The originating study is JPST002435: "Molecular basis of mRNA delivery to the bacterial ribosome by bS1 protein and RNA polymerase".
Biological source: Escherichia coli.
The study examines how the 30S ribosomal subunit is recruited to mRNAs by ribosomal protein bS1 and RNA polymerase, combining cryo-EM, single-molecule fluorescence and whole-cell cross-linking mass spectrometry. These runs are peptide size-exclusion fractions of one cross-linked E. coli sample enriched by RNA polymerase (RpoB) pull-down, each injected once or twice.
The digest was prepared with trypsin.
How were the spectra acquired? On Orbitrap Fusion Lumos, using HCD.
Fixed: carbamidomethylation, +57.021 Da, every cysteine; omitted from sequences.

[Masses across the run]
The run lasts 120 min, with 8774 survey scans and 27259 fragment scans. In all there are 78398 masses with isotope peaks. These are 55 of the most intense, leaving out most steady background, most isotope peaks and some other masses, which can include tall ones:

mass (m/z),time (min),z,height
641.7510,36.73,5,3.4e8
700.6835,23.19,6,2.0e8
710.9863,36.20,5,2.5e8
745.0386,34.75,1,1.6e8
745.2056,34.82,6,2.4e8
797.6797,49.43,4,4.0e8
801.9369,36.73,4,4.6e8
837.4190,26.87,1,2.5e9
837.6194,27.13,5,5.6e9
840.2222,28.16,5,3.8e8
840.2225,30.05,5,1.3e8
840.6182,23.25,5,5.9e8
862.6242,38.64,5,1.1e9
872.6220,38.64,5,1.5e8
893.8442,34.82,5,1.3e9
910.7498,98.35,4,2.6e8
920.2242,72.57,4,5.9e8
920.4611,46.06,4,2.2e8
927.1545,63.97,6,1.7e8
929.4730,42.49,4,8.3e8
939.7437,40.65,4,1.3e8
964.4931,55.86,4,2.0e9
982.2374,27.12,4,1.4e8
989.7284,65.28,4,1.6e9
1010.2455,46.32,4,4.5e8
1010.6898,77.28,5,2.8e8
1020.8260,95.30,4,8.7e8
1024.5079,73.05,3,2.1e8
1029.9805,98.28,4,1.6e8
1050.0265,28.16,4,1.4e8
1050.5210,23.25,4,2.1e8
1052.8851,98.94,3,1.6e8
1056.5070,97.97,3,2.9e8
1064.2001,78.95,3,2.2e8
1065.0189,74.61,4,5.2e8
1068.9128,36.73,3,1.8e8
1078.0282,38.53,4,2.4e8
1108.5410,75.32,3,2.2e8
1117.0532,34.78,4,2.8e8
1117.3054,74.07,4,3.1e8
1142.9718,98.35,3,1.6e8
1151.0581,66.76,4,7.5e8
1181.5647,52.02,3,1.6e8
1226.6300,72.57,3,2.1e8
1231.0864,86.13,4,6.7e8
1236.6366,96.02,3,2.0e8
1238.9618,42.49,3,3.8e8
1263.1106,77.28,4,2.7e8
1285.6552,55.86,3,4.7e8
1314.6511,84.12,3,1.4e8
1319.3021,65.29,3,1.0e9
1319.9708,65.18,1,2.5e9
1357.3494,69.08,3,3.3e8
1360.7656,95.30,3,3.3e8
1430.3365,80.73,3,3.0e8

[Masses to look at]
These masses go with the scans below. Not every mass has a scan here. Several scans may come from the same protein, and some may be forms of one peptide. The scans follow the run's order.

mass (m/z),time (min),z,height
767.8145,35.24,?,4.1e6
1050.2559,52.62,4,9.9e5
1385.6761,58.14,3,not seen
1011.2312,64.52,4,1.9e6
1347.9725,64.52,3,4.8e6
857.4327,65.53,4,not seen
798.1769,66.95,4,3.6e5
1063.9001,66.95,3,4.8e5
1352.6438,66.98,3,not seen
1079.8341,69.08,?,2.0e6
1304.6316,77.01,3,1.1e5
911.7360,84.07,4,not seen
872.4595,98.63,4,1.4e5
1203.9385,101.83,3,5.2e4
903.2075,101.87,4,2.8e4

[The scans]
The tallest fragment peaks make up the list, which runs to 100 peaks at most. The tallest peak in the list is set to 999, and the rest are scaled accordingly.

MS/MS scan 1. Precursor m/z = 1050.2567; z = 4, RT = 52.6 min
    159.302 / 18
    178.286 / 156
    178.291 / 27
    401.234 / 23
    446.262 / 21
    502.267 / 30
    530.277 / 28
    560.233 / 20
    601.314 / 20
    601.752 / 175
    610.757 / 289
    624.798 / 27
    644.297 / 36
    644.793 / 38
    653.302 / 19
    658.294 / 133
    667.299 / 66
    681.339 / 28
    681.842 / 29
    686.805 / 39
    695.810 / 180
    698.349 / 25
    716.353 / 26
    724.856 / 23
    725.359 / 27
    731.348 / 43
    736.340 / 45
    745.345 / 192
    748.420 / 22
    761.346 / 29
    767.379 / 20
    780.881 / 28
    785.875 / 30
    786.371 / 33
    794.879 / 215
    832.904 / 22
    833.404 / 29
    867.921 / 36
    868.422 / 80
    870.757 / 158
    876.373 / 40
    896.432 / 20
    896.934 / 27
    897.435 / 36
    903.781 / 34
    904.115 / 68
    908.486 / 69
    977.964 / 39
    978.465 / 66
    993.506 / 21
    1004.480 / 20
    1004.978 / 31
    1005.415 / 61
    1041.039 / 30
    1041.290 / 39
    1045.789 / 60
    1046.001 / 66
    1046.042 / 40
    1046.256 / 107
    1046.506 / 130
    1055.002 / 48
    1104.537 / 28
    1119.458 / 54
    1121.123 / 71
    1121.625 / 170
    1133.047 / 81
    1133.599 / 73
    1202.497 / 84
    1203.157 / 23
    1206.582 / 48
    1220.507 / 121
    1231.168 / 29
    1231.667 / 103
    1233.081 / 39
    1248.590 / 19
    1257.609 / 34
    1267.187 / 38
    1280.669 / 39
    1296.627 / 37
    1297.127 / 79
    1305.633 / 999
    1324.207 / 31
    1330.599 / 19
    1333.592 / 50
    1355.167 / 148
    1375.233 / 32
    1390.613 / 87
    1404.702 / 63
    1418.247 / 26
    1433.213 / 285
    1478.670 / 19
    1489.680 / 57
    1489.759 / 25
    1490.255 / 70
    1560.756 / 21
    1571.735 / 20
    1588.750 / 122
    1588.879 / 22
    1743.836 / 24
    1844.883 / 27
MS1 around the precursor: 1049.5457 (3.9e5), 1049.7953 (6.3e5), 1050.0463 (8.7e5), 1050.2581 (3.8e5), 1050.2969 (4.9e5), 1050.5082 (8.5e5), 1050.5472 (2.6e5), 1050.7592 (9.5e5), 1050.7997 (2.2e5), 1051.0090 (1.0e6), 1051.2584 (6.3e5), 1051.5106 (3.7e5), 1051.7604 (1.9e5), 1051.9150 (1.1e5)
Top hit: RMIEACDENTIGVVPTFGVTYTGNYEFPQPLHDALDK (prob. 99%)
From: Glutamate decarboxylase beta (gadB, P69911) (or a close relative)
Peaks accounted for: 446.262 y4; 698.349 y6; 908.486 y8; 1133.599 y10; 1280.669 y11; 1743.836 y15; 1844.883 y16; 1004.480 y17²⁺; 1055.002 y18²⁺; 1104.537 y19²⁺; 1133.047 y20²⁺; 1206.582 y21²⁺; 1305.633 y23²⁺; 870.757 y23³⁺; 1355.167 y24²⁺; 903.781 y24³⁺; 1404.702 y25²⁺; 1433.213 y26²⁺; 1489.759 y27²⁺; 993.506 y27³⁺; 978.465 y35⁴⁺; 401.234 b3; 530.277 b4; 601.314 b5; 761.346 b6; 876.373 b7; 1005.415 b8; 1119.458 b9; 560.233 b9²⁺; 1220.507 b10; 610.757 b10²⁺; 1333.592 b11; 667.299 b11²⁺; 1390.613 b12; 695.810 b12²⁺; 1489.680 b13; 745.345 b13²⁺; 1588.750 b14; 794.879 b14²⁺; 1248.590 y22-NH3²⁺; 1296.627 y23-H2O²⁺; 1297.127 y23-NH3²⁺; 1202.497 b10-H2O; 601.752 b10-H2O²⁺; 658.294 b11-H2O²⁺; 686.805 b12-H2O²⁺; 736.340 b13-H2O²⁺; 1571.735 b14-NH3; 785.875 b14-H2O²⁺; 786.371 b14-NH3²⁺; 1560.756 a14; 1046.001 p-NH3⁴⁺; 502.267 internal PTFGV; 904.115 y24³⁺+i; 1004.978 y17²⁺+i; 1046.256 p-NH3⁴⁺+i; 1046.506 p-NH3⁴⁺+2i; 1490.255 y27²⁺+i

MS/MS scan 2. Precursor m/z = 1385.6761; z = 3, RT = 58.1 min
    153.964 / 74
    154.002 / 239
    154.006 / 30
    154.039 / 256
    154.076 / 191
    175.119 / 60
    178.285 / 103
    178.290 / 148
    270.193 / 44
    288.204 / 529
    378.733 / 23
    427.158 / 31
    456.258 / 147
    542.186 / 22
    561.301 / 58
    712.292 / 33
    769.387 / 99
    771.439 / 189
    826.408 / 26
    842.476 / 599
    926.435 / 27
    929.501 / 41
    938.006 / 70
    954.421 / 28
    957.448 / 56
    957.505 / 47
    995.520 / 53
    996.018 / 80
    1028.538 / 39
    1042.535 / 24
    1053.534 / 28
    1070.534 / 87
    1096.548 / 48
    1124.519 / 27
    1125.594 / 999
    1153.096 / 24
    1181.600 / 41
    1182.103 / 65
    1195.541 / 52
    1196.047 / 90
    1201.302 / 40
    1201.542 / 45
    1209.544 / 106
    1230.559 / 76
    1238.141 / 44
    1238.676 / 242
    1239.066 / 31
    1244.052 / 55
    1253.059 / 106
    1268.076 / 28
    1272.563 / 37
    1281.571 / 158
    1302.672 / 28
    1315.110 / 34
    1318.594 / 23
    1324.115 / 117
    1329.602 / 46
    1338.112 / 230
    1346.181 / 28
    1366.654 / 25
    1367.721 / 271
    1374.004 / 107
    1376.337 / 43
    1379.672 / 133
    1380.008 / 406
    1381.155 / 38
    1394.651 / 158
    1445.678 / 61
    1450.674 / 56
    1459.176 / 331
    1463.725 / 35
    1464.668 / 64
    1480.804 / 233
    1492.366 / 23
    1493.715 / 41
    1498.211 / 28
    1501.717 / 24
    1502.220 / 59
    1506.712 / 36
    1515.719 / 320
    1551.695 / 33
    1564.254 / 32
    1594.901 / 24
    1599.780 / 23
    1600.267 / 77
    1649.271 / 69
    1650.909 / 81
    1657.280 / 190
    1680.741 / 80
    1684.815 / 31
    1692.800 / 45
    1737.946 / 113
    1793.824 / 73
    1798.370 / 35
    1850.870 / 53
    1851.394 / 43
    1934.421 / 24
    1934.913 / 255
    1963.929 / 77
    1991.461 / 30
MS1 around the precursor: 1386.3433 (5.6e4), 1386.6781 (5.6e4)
Top hit: LRGEPSEGMLCSFSELGISDDHSGIIELPADAPIGTDIR (prob. 99%)
From: Phenylalanine--tRNA ligase beta subunit (pheT, P07395)
Peaks accounted for: 175.119 y1; 288.204 y2; 561.301 y5; 771.439 y7; 842.476 y8; 957.505 y9; 1028.538 y10; 1125.594 y11; 1238.676 y12; 1367.721 y13; 1480.804 y14; 1650.909 y16; 1737.946 y17; 938.006 y18²⁺; 995.520 y19²⁺; 1096.548 y21²⁺; 1153.096 y22²⁺; 1181.600 y23²⁺; 1238.141 y24²⁺; 1302.672 y25²⁺; 1346.181 y26²⁺; 270.193 b2; 456.258 b4; 769.387 b7; 826.408 b8; 957.448 b9; 1070.534 b10; 1230.559 b11; 1464.668 b13; 1551.695 b14; 1680.741 b15; 1793.824 b16; 1963.929 b18; 1209.544 b22²⁺; 1253.059 b23²⁺; 1281.571 b24²⁺; 1338.112 b25²⁺; 1394.651 b26²⁺; 1459.176 b27²⁺; 1515.719 b28²⁺; 1564.254 b29²⁺; 1657.280 b31²⁺; 1692.800 b32²⁺; 1934.421 b37²⁺; 929.501 y18-NH3²⁺; 1684.815 y32-H2O²⁺; 1934.913 y37-NH3²⁺; 1244.052 b23-H2O²⁺; 1272.563 b24-H2O²⁺; 1329.602 b25-NH3²⁺; 1450.674 b27-NH3²⁺; 1506.712 b28-H2O²⁺; 1042.535 a10; 1379.672 p-H2O³⁺; 1380.008 p-NH3³⁺; 996.018 y19²⁺+i; 1182.103 y23²⁺+i

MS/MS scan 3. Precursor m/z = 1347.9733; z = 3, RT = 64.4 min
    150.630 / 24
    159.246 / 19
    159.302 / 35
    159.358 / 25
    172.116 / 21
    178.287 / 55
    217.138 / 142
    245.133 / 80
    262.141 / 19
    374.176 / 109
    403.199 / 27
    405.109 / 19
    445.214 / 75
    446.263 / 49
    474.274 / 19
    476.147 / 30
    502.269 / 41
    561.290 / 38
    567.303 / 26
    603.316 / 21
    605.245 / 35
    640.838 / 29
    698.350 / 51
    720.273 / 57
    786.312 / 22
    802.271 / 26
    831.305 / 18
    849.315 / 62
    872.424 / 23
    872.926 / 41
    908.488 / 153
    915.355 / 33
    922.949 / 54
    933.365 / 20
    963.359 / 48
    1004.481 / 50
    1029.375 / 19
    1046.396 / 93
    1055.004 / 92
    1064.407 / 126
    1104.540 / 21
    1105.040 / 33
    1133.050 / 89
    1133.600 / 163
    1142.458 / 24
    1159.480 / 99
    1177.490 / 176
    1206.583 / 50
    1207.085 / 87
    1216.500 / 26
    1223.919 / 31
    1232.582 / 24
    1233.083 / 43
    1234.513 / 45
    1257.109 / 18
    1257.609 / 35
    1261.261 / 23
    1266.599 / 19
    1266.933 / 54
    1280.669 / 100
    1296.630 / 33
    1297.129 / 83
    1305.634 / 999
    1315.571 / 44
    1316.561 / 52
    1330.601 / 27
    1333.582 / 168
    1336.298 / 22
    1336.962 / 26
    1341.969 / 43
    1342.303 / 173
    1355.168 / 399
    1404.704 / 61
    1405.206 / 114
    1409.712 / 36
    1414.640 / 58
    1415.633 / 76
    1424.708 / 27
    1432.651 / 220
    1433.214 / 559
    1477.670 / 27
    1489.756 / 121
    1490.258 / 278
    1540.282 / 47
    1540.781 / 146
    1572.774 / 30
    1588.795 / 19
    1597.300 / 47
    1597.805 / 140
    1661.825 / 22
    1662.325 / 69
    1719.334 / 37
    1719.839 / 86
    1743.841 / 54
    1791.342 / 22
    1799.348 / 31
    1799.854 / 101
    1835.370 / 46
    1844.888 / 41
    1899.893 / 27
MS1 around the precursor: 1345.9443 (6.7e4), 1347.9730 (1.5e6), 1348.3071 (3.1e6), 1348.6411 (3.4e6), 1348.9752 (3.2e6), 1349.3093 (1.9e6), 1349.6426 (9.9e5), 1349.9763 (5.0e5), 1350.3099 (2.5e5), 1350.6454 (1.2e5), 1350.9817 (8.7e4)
Relative to scan 1, this peptide measures about 156.10 Da lighter. Recurring here: scan 1's y19²⁺, y20²⁺, y21²⁺, y23²⁺, y24²⁺, y25²⁺, y26²⁺ and y27²⁺. Shifted by that mass: that scan's b3 to 245.133 (b2 here), b4 to 374.176 (b3 here), b5 to 445.214 (b4 here), b6 to 605.245 (b5 here), b7 to 720.273 (b6 here).
Top hit: MIEACDENTIGVVPTFGVTYTGNYEFPQPLHDALDK (prob. 99%)
From: Glutamate decarboxylase beta (gadB, P69911) (or a close relative)
Peaks accounted for: 262.141 y2; 446.263 y4; 561.290 y5; 698.350 y6; 908.488 y8; 1133.600 y10; 567.303 y10²⁺; 1280.669 y11; 640.838 y11²⁺; 1409.712 y12; 1572.774 y13; 1743.841 y15; 872.424 y15²⁺; 1844.888 y16; 922.949 y16²⁺; 1004.481 y17²⁺; 1055.004 y18²⁺; 1104.540 y19²⁺; 1133.050 y20²⁺; 1206.583 y21²⁺; 1257.109 y22²⁺; 1305.634 y23²⁺; 1355.168 y24²⁺; 1404.704 y25²⁺; 1433.214 y26²⁺; 1489.756 y27²⁺; 1540.282 y28²⁺; 1597.300 y29²⁺; 1661.825 y30²⁺; 1719.334 y31²⁺; 1799.348 y32²⁺; 1266.599 y34³⁺; 245.133 b2; 374.176 b3; 445.214 b4; 605.245 b5; 720.273 b6; 849.315 b7; 963.359 b8; 1064.407 b9; 1177.490 b10; 1234.513 b11; 1333.582 b12; 1432.651 b13; 1296.630 y23-H2O²⁺; 1297.129 y23-NH3²⁺; 1424.708 y26-NH3²⁺; 1588.795 y29-NH3²⁺; 831.305 b7-H2O; 1046.396 b9-H2O; 1159.480 b10-H2O; 1216.500 b11-H2O; 1315.571 b12-H2O; 1316.561 b12-NH3; 1414.640 b13-H2O; 1415.633 b13-NH3; 217.138 a2; 1341.969 p-H2O³⁺; 1342.303 p-NH3³⁺; 403.199 internal PTFG; 405.109 internal CDE; 476.147 internal EACD; 502.269 internal PTFGV; 603.316 internal PTFGVT; 872.926 y15²⁺+i; 1105.040 y19²⁺+i; 1207.085 y21²⁺+i; 1257.609 y22²⁺+i; 1266.933 y34³⁺+i; 1405.206 y25²⁺+i; 1490.258 y27²⁺+i; 1540.781 y28²⁺+i; 1597.805 y29²⁺+i; 1662.325 y30²⁺+i; 1719.839 y31²⁺+i; 1799.854 y32²⁺+i

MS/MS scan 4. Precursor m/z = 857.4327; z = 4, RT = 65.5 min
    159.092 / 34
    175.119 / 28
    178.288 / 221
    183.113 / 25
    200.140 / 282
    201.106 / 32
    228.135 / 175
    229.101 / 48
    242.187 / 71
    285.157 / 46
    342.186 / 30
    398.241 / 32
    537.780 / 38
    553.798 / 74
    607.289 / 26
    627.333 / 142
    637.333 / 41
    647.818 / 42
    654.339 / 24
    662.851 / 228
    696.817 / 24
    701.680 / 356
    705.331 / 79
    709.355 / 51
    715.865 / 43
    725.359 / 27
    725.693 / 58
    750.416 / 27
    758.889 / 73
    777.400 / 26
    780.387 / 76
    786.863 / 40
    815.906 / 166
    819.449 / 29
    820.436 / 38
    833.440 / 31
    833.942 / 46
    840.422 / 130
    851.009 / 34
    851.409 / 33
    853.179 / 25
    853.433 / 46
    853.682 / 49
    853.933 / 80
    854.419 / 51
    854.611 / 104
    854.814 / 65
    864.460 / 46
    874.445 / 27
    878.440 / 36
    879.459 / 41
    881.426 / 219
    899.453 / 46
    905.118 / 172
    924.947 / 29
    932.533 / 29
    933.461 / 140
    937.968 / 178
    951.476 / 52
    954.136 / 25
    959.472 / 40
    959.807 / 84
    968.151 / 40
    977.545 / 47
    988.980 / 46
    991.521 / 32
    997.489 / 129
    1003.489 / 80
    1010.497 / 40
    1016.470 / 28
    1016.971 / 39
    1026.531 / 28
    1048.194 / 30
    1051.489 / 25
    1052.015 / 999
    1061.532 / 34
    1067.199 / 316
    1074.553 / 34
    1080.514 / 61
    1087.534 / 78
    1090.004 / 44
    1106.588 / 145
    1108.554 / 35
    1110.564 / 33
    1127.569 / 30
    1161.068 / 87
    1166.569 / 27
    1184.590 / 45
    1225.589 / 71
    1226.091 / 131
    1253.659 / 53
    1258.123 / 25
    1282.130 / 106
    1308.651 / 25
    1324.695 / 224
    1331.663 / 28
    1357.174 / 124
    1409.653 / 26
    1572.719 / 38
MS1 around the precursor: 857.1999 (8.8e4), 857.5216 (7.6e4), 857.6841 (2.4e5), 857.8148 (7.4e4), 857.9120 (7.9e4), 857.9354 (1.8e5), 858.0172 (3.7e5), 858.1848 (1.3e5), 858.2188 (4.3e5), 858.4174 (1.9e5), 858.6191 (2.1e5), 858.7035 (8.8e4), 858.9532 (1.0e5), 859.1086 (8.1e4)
Top hit: NLGIETHVIEFAPMLMAEQLDQMGGEQLRR (prob. 99%)
From: Nitrite reductase (NADH) large subunit (nirB, P08201)
Peaks accounted for: 175.119 y1; 1074.553 y9; 537.780 y9²⁺; 715.865 y12²⁺; 780.387 y13²⁺; 815.906 y14²⁺; 881.426 y15²⁺; 937.968 y16²⁺; 1003.489 y17²⁺; 1052.015 y18²⁺; 701.680 y18³⁺; 1087.534 y19²⁺; 725.359 y19³⁺; 1161.068 y20²⁺; 1225.589 y21²⁺; 1282.130 y22²⁺; 1331.663 y23²⁺; 1010.497 y26³⁺; 1048.194 y27³⁺; 1067.199 y28³⁺; 228.135 b2; 285.157 b3; 398.241 b4; 864.460 b8; 977.545 b9; 1106.588 b10; 553.798 b10²⁺; 1253.659 b11; 627.333 b11²⁺; 1324.695 b12; 662.851 b12²⁺; 833.440 b15²⁺; 654.339 b12-NH3²⁺; 1110.564 b20-H2O²⁺; 200.140 a2; 853.179 p-NH3⁴⁺; 201.106 internal PM-CO; 229.101 internal PM; 342.186 internal PML; 725.693 y19³⁺+i; 833.942 b15²⁺+i; 853.433 p-NH3⁴⁺+i; 853.682 p-NH3⁴⁺+2i; 853.933 p-NH3⁴⁺+3i; 1226.091 y21²⁺+i

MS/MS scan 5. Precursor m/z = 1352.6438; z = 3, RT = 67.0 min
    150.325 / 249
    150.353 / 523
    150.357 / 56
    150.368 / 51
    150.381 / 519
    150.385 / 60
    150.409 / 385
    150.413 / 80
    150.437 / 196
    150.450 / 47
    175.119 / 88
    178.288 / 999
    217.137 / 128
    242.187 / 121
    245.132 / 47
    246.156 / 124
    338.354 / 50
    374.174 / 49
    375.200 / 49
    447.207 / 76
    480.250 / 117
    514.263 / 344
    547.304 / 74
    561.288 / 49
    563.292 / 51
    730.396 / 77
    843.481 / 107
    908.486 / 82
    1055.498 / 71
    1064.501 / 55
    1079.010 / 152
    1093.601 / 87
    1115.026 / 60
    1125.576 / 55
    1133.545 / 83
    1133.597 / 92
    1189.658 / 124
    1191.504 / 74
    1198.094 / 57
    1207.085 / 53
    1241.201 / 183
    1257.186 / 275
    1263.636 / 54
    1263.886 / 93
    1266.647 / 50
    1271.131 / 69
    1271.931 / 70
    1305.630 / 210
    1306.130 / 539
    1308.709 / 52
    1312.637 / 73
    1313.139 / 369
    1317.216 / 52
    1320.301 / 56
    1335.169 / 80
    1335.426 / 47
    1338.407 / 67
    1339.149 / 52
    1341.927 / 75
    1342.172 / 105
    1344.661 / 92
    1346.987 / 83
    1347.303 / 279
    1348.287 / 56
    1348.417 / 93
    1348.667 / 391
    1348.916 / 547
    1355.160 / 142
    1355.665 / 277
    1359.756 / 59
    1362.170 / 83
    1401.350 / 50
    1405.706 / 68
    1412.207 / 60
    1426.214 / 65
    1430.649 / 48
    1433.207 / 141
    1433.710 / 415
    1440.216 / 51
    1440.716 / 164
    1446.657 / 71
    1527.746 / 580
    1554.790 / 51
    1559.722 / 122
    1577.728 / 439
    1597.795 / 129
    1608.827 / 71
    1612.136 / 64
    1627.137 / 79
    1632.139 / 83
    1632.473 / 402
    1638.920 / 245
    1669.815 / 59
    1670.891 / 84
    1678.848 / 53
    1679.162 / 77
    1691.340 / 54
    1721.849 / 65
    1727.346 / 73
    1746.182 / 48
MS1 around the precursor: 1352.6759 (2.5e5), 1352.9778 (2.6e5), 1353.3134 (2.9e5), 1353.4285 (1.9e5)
Top hit: MIEACDE[+14.0157]NTIGVVPTFGVTYTGNYEFPQPLHDALDK (prob. 25%); alternatively MIEACD[+14.0157]ENTIGVVPTFGVTYTGNYEFPQPLHDALDK (prob. 10%)
Positional isomers that this scan does not fully resolve.
From: Glutamate decarboxylase beta (gadB, P69911) (or a close relative), if the peptide is right
Peaks accounted for, taking the likeliest candidate: 561.288 y5; 908.486 y8; 1133.597 y10; 1305.630 y23²⁺; 1355.160 y24²⁺; 1433.207 y26²⁺; 245.132 b2; 374.174 b3; 1191.504 b10; 1446.657 b13; 1263.636 y11-NH3; 217.137 a2; 1306.130 y23²⁺+i; 1355.665 y24²⁺+i; 1433.710 y26²⁺+i

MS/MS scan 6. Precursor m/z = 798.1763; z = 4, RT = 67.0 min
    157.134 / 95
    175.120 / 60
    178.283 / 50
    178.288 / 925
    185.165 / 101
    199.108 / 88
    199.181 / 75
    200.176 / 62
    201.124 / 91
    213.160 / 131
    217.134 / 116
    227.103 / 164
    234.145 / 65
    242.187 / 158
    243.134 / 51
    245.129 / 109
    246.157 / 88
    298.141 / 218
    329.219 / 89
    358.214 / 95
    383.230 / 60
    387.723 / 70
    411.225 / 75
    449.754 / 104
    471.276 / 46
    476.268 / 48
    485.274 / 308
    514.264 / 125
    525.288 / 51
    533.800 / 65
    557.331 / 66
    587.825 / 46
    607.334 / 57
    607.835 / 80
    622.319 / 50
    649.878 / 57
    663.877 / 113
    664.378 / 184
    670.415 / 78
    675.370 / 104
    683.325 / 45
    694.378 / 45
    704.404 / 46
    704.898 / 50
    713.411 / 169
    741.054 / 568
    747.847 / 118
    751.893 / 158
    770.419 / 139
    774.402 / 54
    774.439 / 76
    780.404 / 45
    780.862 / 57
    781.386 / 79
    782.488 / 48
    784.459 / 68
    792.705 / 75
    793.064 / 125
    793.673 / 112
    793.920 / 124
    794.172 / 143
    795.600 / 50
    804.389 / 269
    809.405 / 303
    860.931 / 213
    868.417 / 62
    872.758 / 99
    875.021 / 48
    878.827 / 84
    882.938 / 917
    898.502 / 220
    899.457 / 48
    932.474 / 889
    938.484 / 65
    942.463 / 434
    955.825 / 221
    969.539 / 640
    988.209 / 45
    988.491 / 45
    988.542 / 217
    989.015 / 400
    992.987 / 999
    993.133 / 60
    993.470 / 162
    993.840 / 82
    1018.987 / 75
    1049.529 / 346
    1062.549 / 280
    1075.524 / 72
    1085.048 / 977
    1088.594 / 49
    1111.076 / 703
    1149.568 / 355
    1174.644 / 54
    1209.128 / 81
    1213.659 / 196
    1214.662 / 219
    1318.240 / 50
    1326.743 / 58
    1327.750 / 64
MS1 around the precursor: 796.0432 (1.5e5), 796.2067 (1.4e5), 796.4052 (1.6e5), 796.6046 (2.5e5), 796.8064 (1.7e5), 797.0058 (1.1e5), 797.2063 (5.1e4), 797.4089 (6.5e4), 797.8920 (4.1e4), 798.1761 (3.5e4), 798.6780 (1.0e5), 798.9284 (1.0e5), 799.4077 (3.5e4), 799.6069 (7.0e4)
Top hit: KVSLELGGNAPFIVFDDADLDKAVEGALASK (prob. 99%)
From: Succinate-semialdehyde dehydrogenase [NADP(+)] GabD (gabD, P25526)
Peaks accounted for: 234.145 y2; 675.370 y7; 774.439 y8; 387.723 y8²⁺; 1088.594 y11; 694.378 y14²⁺; 751.893 y15²⁺; 809.405 y16²⁺; 882.938 y17²⁺; 932.474 y18²⁺; 989.015 y19²⁺; 1062.549 y20²⁺; 1111.076 y21²⁺; 741.054 y21³⁺; 557.331 b5; 670.415 b6; 784.459 b8; 898.502 b9; 449.754 b9²⁺; 969.539 b10; 485.274 b10²⁺; 533.800 b11²⁺; 1213.659 b12; 607.334 b12²⁺; 1326.743 b13; 663.877 b13²⁺; 713.411 b14²⁺; 201.124 y4-NH3²⁺; 476.268 b10-H2O²⁺; 525.288 b11-NH3²⁺; 704.404 b14-H2O²⁺; 704.898 b14-NH3²⁺; 200.176 a2; 793.673 p-H2O⁴⁺; 793.920 p-NH3⁴⁺; 185.165 internal IV-CO; 213.160 internal IV; 217.134 internal PF-CO; 243.134 internal LE; 245.129 internal PF; 358.214 internal PFI; 607.835 b12²⁺+i; 794.172 p-NH3⁴⁺+i; 1214.662 b12+i; 1327.750 b13+i

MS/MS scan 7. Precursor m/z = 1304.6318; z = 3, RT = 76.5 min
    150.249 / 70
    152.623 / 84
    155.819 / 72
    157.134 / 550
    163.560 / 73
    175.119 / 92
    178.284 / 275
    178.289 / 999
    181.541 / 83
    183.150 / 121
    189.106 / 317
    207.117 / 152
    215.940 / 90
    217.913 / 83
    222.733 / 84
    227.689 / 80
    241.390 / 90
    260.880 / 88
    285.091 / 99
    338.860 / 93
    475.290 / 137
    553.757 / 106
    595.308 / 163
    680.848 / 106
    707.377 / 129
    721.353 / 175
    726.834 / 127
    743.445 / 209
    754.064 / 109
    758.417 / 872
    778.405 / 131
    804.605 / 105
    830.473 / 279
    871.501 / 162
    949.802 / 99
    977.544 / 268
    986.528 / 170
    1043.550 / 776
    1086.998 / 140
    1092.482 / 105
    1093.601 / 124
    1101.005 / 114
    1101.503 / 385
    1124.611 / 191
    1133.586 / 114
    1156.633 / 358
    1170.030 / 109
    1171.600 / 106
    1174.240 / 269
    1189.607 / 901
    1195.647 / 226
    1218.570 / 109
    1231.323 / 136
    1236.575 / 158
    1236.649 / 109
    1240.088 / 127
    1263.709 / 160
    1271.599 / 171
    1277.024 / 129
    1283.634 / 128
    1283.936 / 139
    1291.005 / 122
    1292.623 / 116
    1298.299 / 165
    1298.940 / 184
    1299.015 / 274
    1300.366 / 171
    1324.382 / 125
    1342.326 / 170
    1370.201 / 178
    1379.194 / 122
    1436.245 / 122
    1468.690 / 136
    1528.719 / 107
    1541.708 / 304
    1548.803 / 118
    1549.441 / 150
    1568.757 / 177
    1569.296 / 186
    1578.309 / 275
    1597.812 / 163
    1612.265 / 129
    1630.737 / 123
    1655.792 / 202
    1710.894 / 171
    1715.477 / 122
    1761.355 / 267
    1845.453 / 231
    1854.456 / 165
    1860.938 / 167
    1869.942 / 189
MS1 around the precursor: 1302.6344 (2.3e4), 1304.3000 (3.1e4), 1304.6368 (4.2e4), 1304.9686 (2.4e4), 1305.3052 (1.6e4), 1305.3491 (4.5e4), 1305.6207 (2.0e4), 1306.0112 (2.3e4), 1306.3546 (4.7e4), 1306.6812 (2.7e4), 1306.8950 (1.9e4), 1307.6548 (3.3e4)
Top hit: ALAM[+15.9949]GGIFGGEHSGVN[+0.9840]DETQNVLLECAFFSPLSITGR (prob. 45%); alternatively ALAM[+15.9949]GGIFGGEHSGVNDETQNVLLECAFFSPLSITGR isolated at M+1 (prob. 20%); alternatively ALAM[+15.9949]GGIFGGEHSGVNDETQN[+0.9840]VLLECAFFSPLSITGR (prob. 5%)
From: Phenylalanine--tRNA ligase beta subunit (pheT, P07395), if the peptide is right
Peaks accounted for, taking the likeliest candidate: 175.119 y1; 743.445 y7; 830.473 y8; 977.544 y9; 1124.611 y10; 1195.647 y11; 1597.812 y14; 1710.894 y15; 1630.737 b17; 1101.503 b22²⁺; 1541.708 b29²⁺; 1092.482 b22-H2O²⁺; 157.134 a2; 1298.940 p-NH3³⁺

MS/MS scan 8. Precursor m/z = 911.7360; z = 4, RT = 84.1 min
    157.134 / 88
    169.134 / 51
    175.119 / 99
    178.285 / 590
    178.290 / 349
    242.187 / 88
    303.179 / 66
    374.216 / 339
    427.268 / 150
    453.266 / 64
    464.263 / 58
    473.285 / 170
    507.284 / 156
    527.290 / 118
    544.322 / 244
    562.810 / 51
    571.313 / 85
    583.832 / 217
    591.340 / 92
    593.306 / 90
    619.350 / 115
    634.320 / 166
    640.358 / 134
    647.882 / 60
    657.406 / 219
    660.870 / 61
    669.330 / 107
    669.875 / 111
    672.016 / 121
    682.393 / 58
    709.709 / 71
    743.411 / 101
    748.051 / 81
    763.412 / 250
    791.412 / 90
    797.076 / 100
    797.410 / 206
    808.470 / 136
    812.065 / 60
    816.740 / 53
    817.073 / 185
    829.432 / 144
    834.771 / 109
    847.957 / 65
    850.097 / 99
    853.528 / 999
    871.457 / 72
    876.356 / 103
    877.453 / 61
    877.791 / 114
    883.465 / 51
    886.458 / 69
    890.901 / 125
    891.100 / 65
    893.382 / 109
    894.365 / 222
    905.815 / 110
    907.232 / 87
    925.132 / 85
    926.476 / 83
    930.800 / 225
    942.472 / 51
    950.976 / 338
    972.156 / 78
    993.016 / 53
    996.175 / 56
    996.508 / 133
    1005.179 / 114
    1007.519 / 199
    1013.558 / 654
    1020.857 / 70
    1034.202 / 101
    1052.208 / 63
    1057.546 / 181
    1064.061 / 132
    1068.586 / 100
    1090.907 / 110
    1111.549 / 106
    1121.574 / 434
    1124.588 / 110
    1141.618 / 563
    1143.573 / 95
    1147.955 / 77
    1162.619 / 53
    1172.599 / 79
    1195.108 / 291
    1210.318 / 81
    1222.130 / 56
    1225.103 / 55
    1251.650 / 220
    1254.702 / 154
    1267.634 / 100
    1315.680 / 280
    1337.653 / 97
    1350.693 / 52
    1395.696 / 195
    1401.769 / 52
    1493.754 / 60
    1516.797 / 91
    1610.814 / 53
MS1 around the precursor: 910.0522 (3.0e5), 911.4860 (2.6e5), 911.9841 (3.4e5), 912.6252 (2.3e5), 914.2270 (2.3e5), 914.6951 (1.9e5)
Top hit: RDGKLPSDLAIATFGDNELLDFLQCPVLAVAQR isolated at M+1 (prob. 99%)
From: Catabolite repressor/activator (cra, P0ACP3)
Peaks accounted for: 175.119 y1; 303.179 y2; 374.216 y3; 473.285 y4; 544.322 y5; 657.406 y6; 853.528 y8; 427.268 y8²⁺; 1013.558 y9; 507.284 y9²⁺; 1141.618 y10; 571.313 y10²⁺; 1254.702 y11; 1401.769 y12; 1516.797 y13; 1124.588 y31³⁺; 527.290 b10²⁺; 583.832 b11²⁺; 619.350 b12²⁺; 669.875 b13²⁺; 743.411 b14²⁺; 829.432 b16²⁺; 886.458 b17²⁺; 950.976 b18²⁺; 634.320 b18³⁺; 1007.519 b19²⁺; 672.016 b19³⁺; 1064.061 b20²⁺; 709.709 b20³⁺; 1121.574 b21²⁺; 748.051 b21³⁺; 1195.108 b22²⁺; 797.076 b22³⁺; 1251.650 b23²⁺; 834.771 b23³⁺; 1315.680 b24²⁺; 877.453 b24³⁺; 1395.696 b25²⁺; 930.800 b25³⁺; 1493.754 b27²⁺; 996.175 b27³⁺; 1057.546 b29³⁺; 660.870 b13-H2O²⁺; 763.412 b15-NH3²⁺; 942.472 b18-NH3²⁺; 907.232 p-NH3⁴⁺; 242.187 internal KL; 797.410 b22³⁺+i; 877.791 b24³⁺+i; 996.508 b27³⁺+i

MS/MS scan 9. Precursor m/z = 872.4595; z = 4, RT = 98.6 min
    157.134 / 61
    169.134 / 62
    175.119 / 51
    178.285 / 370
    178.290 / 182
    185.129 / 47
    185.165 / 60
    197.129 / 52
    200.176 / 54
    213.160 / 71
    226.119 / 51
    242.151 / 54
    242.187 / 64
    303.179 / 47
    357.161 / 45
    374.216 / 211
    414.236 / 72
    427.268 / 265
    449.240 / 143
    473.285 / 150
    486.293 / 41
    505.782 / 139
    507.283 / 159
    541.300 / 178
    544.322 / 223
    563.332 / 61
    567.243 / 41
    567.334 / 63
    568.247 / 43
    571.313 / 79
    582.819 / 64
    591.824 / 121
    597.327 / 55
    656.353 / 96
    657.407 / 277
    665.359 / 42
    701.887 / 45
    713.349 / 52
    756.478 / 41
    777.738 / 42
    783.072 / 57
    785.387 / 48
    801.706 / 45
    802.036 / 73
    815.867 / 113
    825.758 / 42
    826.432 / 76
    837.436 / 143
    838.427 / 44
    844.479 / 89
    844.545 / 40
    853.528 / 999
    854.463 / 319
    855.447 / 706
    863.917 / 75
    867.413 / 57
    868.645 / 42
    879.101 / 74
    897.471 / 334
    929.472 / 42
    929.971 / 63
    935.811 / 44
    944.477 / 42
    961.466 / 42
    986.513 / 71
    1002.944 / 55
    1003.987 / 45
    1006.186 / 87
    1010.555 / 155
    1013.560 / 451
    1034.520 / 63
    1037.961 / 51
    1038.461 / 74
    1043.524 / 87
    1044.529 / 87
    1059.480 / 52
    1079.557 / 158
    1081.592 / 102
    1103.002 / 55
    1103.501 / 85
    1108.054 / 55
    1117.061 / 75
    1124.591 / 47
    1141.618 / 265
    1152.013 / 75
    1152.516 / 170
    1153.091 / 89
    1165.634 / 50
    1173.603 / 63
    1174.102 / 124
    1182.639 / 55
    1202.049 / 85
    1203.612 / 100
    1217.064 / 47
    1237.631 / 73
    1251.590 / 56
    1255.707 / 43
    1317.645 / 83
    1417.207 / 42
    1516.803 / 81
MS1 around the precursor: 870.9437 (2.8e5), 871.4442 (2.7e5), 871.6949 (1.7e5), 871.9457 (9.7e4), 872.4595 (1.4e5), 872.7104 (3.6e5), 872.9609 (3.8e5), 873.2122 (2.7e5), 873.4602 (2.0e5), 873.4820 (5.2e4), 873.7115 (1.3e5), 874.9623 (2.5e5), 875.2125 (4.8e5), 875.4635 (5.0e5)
Top hit: DGKLPSDLAIATFGDNELLDFLQCPVLAVAQR (prob. 99%)
From: Catabolite repressor/activator (cra, P0ACP3)
Peaks accounted for: 175.119 y1; 303.179 y2; 374.216 y3; 473.285 y4; 544.322 y5; 657.407 y6; 756.478 y7; 853.528 y8; 427.268 y8²⁺; 1013.560 y9; 507.283 y9²⁺; 1141.618 y10; 571.313 y10²⁺; 1516.803 y13; 1079.557 y19²⁺; 1153.091 y20²⁺; 1203.612 y21²⁺; 1124.591 y31³⁺; 414.236 b4; 713.349 b7; 826.432 b8; 897.471 b9; 449.240 b9²⁺; 1010.555 b10; 505.782 b10²⁺; 1081.592 b11; 541.300 b11²⁺; 1182.639 b12; 591.824 b12²⁺; 665.359 b13²⁺; 929.472 b18²⁺; 1043.524 b20²⁺; 1117.061 b21²⁺; 1173.603 b22²⁺; 1237.631 b23²⁺; 1317.645 b24²⁺; 582.819 b12-H2O²⁺; 656.353 b13-H2O²⁺; 863.917 b17-H2O²⁺; 1034.520 b20-H2O²⁺; 1108.054 b21-H2O²⁺; 157.134 internal LA-CO; 169.134 internal PV-CO; 185.129 internal LA; 185.165 internal VL-CO; 197.129 internal PV; 213.160 internal VL; 242.151 internal LQ; 242.187 internal KL; 357.161 internal CPV; 597.327 internal PSDLAI; 929.971 b18²⁺+i; 1174.102 b22²⁺+i

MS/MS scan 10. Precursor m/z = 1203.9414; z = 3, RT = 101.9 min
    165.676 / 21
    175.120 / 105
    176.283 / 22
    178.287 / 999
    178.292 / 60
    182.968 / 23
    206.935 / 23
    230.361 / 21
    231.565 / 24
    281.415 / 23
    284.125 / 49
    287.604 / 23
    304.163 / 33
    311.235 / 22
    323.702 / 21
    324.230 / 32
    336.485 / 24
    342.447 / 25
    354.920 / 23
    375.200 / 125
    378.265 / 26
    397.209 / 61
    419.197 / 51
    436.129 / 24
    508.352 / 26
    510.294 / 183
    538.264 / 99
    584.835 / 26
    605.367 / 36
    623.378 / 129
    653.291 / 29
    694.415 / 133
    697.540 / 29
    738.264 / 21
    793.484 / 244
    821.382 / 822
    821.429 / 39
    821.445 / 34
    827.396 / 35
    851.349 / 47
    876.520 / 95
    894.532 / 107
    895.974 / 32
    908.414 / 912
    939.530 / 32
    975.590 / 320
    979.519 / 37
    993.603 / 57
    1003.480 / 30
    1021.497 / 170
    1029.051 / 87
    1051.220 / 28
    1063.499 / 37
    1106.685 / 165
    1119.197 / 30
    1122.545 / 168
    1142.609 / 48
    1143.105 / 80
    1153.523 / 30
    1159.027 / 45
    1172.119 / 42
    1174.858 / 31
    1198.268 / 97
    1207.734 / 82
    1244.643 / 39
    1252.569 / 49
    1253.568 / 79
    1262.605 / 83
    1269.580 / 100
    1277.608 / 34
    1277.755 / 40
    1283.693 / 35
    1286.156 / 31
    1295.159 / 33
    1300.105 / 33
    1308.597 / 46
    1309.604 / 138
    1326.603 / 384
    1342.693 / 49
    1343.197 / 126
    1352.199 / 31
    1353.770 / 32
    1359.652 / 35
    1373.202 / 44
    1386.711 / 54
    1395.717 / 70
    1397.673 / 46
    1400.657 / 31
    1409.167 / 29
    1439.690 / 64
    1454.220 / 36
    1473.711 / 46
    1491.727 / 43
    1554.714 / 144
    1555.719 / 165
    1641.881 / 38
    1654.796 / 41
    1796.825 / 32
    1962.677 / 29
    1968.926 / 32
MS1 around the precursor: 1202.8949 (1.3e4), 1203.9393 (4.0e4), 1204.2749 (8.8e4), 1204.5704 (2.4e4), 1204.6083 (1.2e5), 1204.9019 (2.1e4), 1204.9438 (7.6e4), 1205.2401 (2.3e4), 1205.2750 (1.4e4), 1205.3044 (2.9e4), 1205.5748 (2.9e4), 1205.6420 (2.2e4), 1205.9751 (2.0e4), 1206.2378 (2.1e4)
Top hit: DAPLLIAVTVLTSM[+15.9949]EASDLVDLGM[+15.9949]TLSPADYAER (prob. 99%)
From: Orotidine 5'-phosphate decarboxylase (pyrF, P08244)
Peaks accounted for: 175.120 y1; 304.163 y2; 375.200 y3; 538.264 y4; 653.291 y5; 821.382 y7; 908.414 y8; 1021.497 y9; 1122.545 y10; 1269.580 y11; 1326.603 y12; 1439.690 y13; 1554.714 y14; 827.396 y15²⁺; 1968.926 y18; 1252.569 y23²⁺; 1409.167 y26²⁺; 284.125 b3; 397.209 b4; 510.294 b5; 623.378 b6; 694.415 b7; 793.484 b8; 894.532 b9; 993.603 b10; 1106.685 b11; 1207.734 b12; 1641.881 b16; 1003.480 y9-H2O; 1262.605 y12-CH4SO; 1308.597 y12-H2O; 1300.105 y24-H2O²⁺; 1400.657 y26-NH3²⁺; 605.367 b6-H2O; 876.520 b9-H2O; 975.590 b10-H2O; 1198.268 p-NH3³⁺; 324.230 internal PLL; 419.197 internal LGM[+15.9949]T; 508.352 internal PLLIA; 1555.719 y14+i

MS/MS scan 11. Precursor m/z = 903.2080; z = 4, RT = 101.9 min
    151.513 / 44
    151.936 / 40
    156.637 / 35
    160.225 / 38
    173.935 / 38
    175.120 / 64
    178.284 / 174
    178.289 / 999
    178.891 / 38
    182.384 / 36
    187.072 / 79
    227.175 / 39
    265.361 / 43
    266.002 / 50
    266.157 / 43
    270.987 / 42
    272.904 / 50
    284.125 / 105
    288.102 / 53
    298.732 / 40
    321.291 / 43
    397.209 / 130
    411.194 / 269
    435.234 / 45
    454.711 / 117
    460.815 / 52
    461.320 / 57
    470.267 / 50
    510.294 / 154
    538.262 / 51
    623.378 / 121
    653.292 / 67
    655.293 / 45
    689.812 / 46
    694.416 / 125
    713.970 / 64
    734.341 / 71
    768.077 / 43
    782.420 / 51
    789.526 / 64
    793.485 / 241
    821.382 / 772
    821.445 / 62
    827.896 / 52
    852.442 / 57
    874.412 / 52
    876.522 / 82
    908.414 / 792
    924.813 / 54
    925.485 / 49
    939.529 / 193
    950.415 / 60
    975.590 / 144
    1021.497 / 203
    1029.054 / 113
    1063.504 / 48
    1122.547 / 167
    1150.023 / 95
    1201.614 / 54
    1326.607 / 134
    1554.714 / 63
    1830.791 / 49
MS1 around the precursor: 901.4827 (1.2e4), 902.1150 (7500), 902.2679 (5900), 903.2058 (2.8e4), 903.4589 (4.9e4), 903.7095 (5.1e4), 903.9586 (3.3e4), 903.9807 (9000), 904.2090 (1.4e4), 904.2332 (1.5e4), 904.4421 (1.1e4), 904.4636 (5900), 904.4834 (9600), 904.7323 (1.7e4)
Same neutral mass as scan 10, in a different charge state and at about the same time. Recurring here: scan 10's y4, y5, y7, y8, y9, y10, y12 and y14.
Top hit: DAPLLIAVTVLTSM[+15.9949]EASDLVDLGM[+15.9949]TLSPADYAER (prob. 90%)
From: Orotidine 5'-phosphate decarboxylase (pyrF, P08244)
Peaks accounted for: 175.120 y1; 538.262 y4; 653.292 y5; 821.382 y7; 411.194 y7²⁺; 908.414 y8; 454.711 y8²⁺; 1021.497 y9; 1122.547 y10; 1326.607 y12; 1554.714 y14; 187.072 b2; 284.125 b3; 397.209 b4; 510.294 b5; 623.378 b6; 694.416 b7; 793.485 b8; 655.293 y12-NH3²⁺; 876.522 b9-H2O; 975.590 b10-H2O; 227.175 internal LL

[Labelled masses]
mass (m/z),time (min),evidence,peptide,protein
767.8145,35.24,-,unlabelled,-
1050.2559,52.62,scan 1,RMIEACDENTIGVVPTFGVTYTGNYEFPQPLHDALDK,gadB (or a close relative)
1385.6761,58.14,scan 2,LRGEPSEGMLCSFSELGISDDHSGIIELPADAPIGTDIR,pheT
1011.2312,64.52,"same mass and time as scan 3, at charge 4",MIEACDENTIGVVPTFGVTYTGNYEFPQPLHDALDK,gadB (or a close relative)
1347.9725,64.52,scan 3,MIEACDENTIGVVPTFGVTYTGNYEFPQPLHDALDK,gadB (or a close relative)
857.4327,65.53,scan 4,NLGIETHVIEFAPMLMAEQLDQMGGEQLRR,nirB
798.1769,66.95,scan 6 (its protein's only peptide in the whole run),KVSLELGGNAPFIVFDDADLDKAVEGALASK,gabD (rests on one peptide)
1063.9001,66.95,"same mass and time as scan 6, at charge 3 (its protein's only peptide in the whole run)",KVSLELGGNAPFIVFDDADLDKAVEGALASK,gabD (rests on one peptide)
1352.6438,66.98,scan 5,MIEACDE[+14.0157]NTIGVVPTFGVTYTGNYEFPQPLHDALDK (only a guess),"gadB (or a close relative), if the peptide is right"
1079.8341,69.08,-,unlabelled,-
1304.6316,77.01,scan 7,ALAM[+15.9949]GGIFGGEHSGVN[+0.9840]DETQNVLLECAFFSPLSITGR (only a guess),"pheT, if the peptide is right"
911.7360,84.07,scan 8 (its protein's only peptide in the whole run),RDGKLPSDLAIATFGDNELLDFLQCPVLAVAQR isolated at M+1,cra (rests on one peptide)
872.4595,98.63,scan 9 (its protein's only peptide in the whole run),DGKLPSDLAIATFGDNELLDFLQCPVLAVAQR,cra (rests on one peptide)
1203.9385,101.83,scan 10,DAPLLIAVTVLTSM[+15.9949]EASDLVDLGM[+15.9949]TLSPADYAER,pyrF
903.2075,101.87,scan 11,DAPLLIAVTVLTSM[+15.9949]EASDLVDLGM[+15.9949]TLSPADYAER,pyrF

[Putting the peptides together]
- Scans 1 and 3: 2 peptides of Glutamate decarboxylase beta (gadB, P69911). These scans cover residues 193-229 of its 466 residues. Each could also come from a close relative. Scan 5 may belong here too.
- Scans 8 and 9: 2 peptides of Catabolite repressor/activator (cra, P0ACP3). These scans cover residues 260-292 of its 334 residues.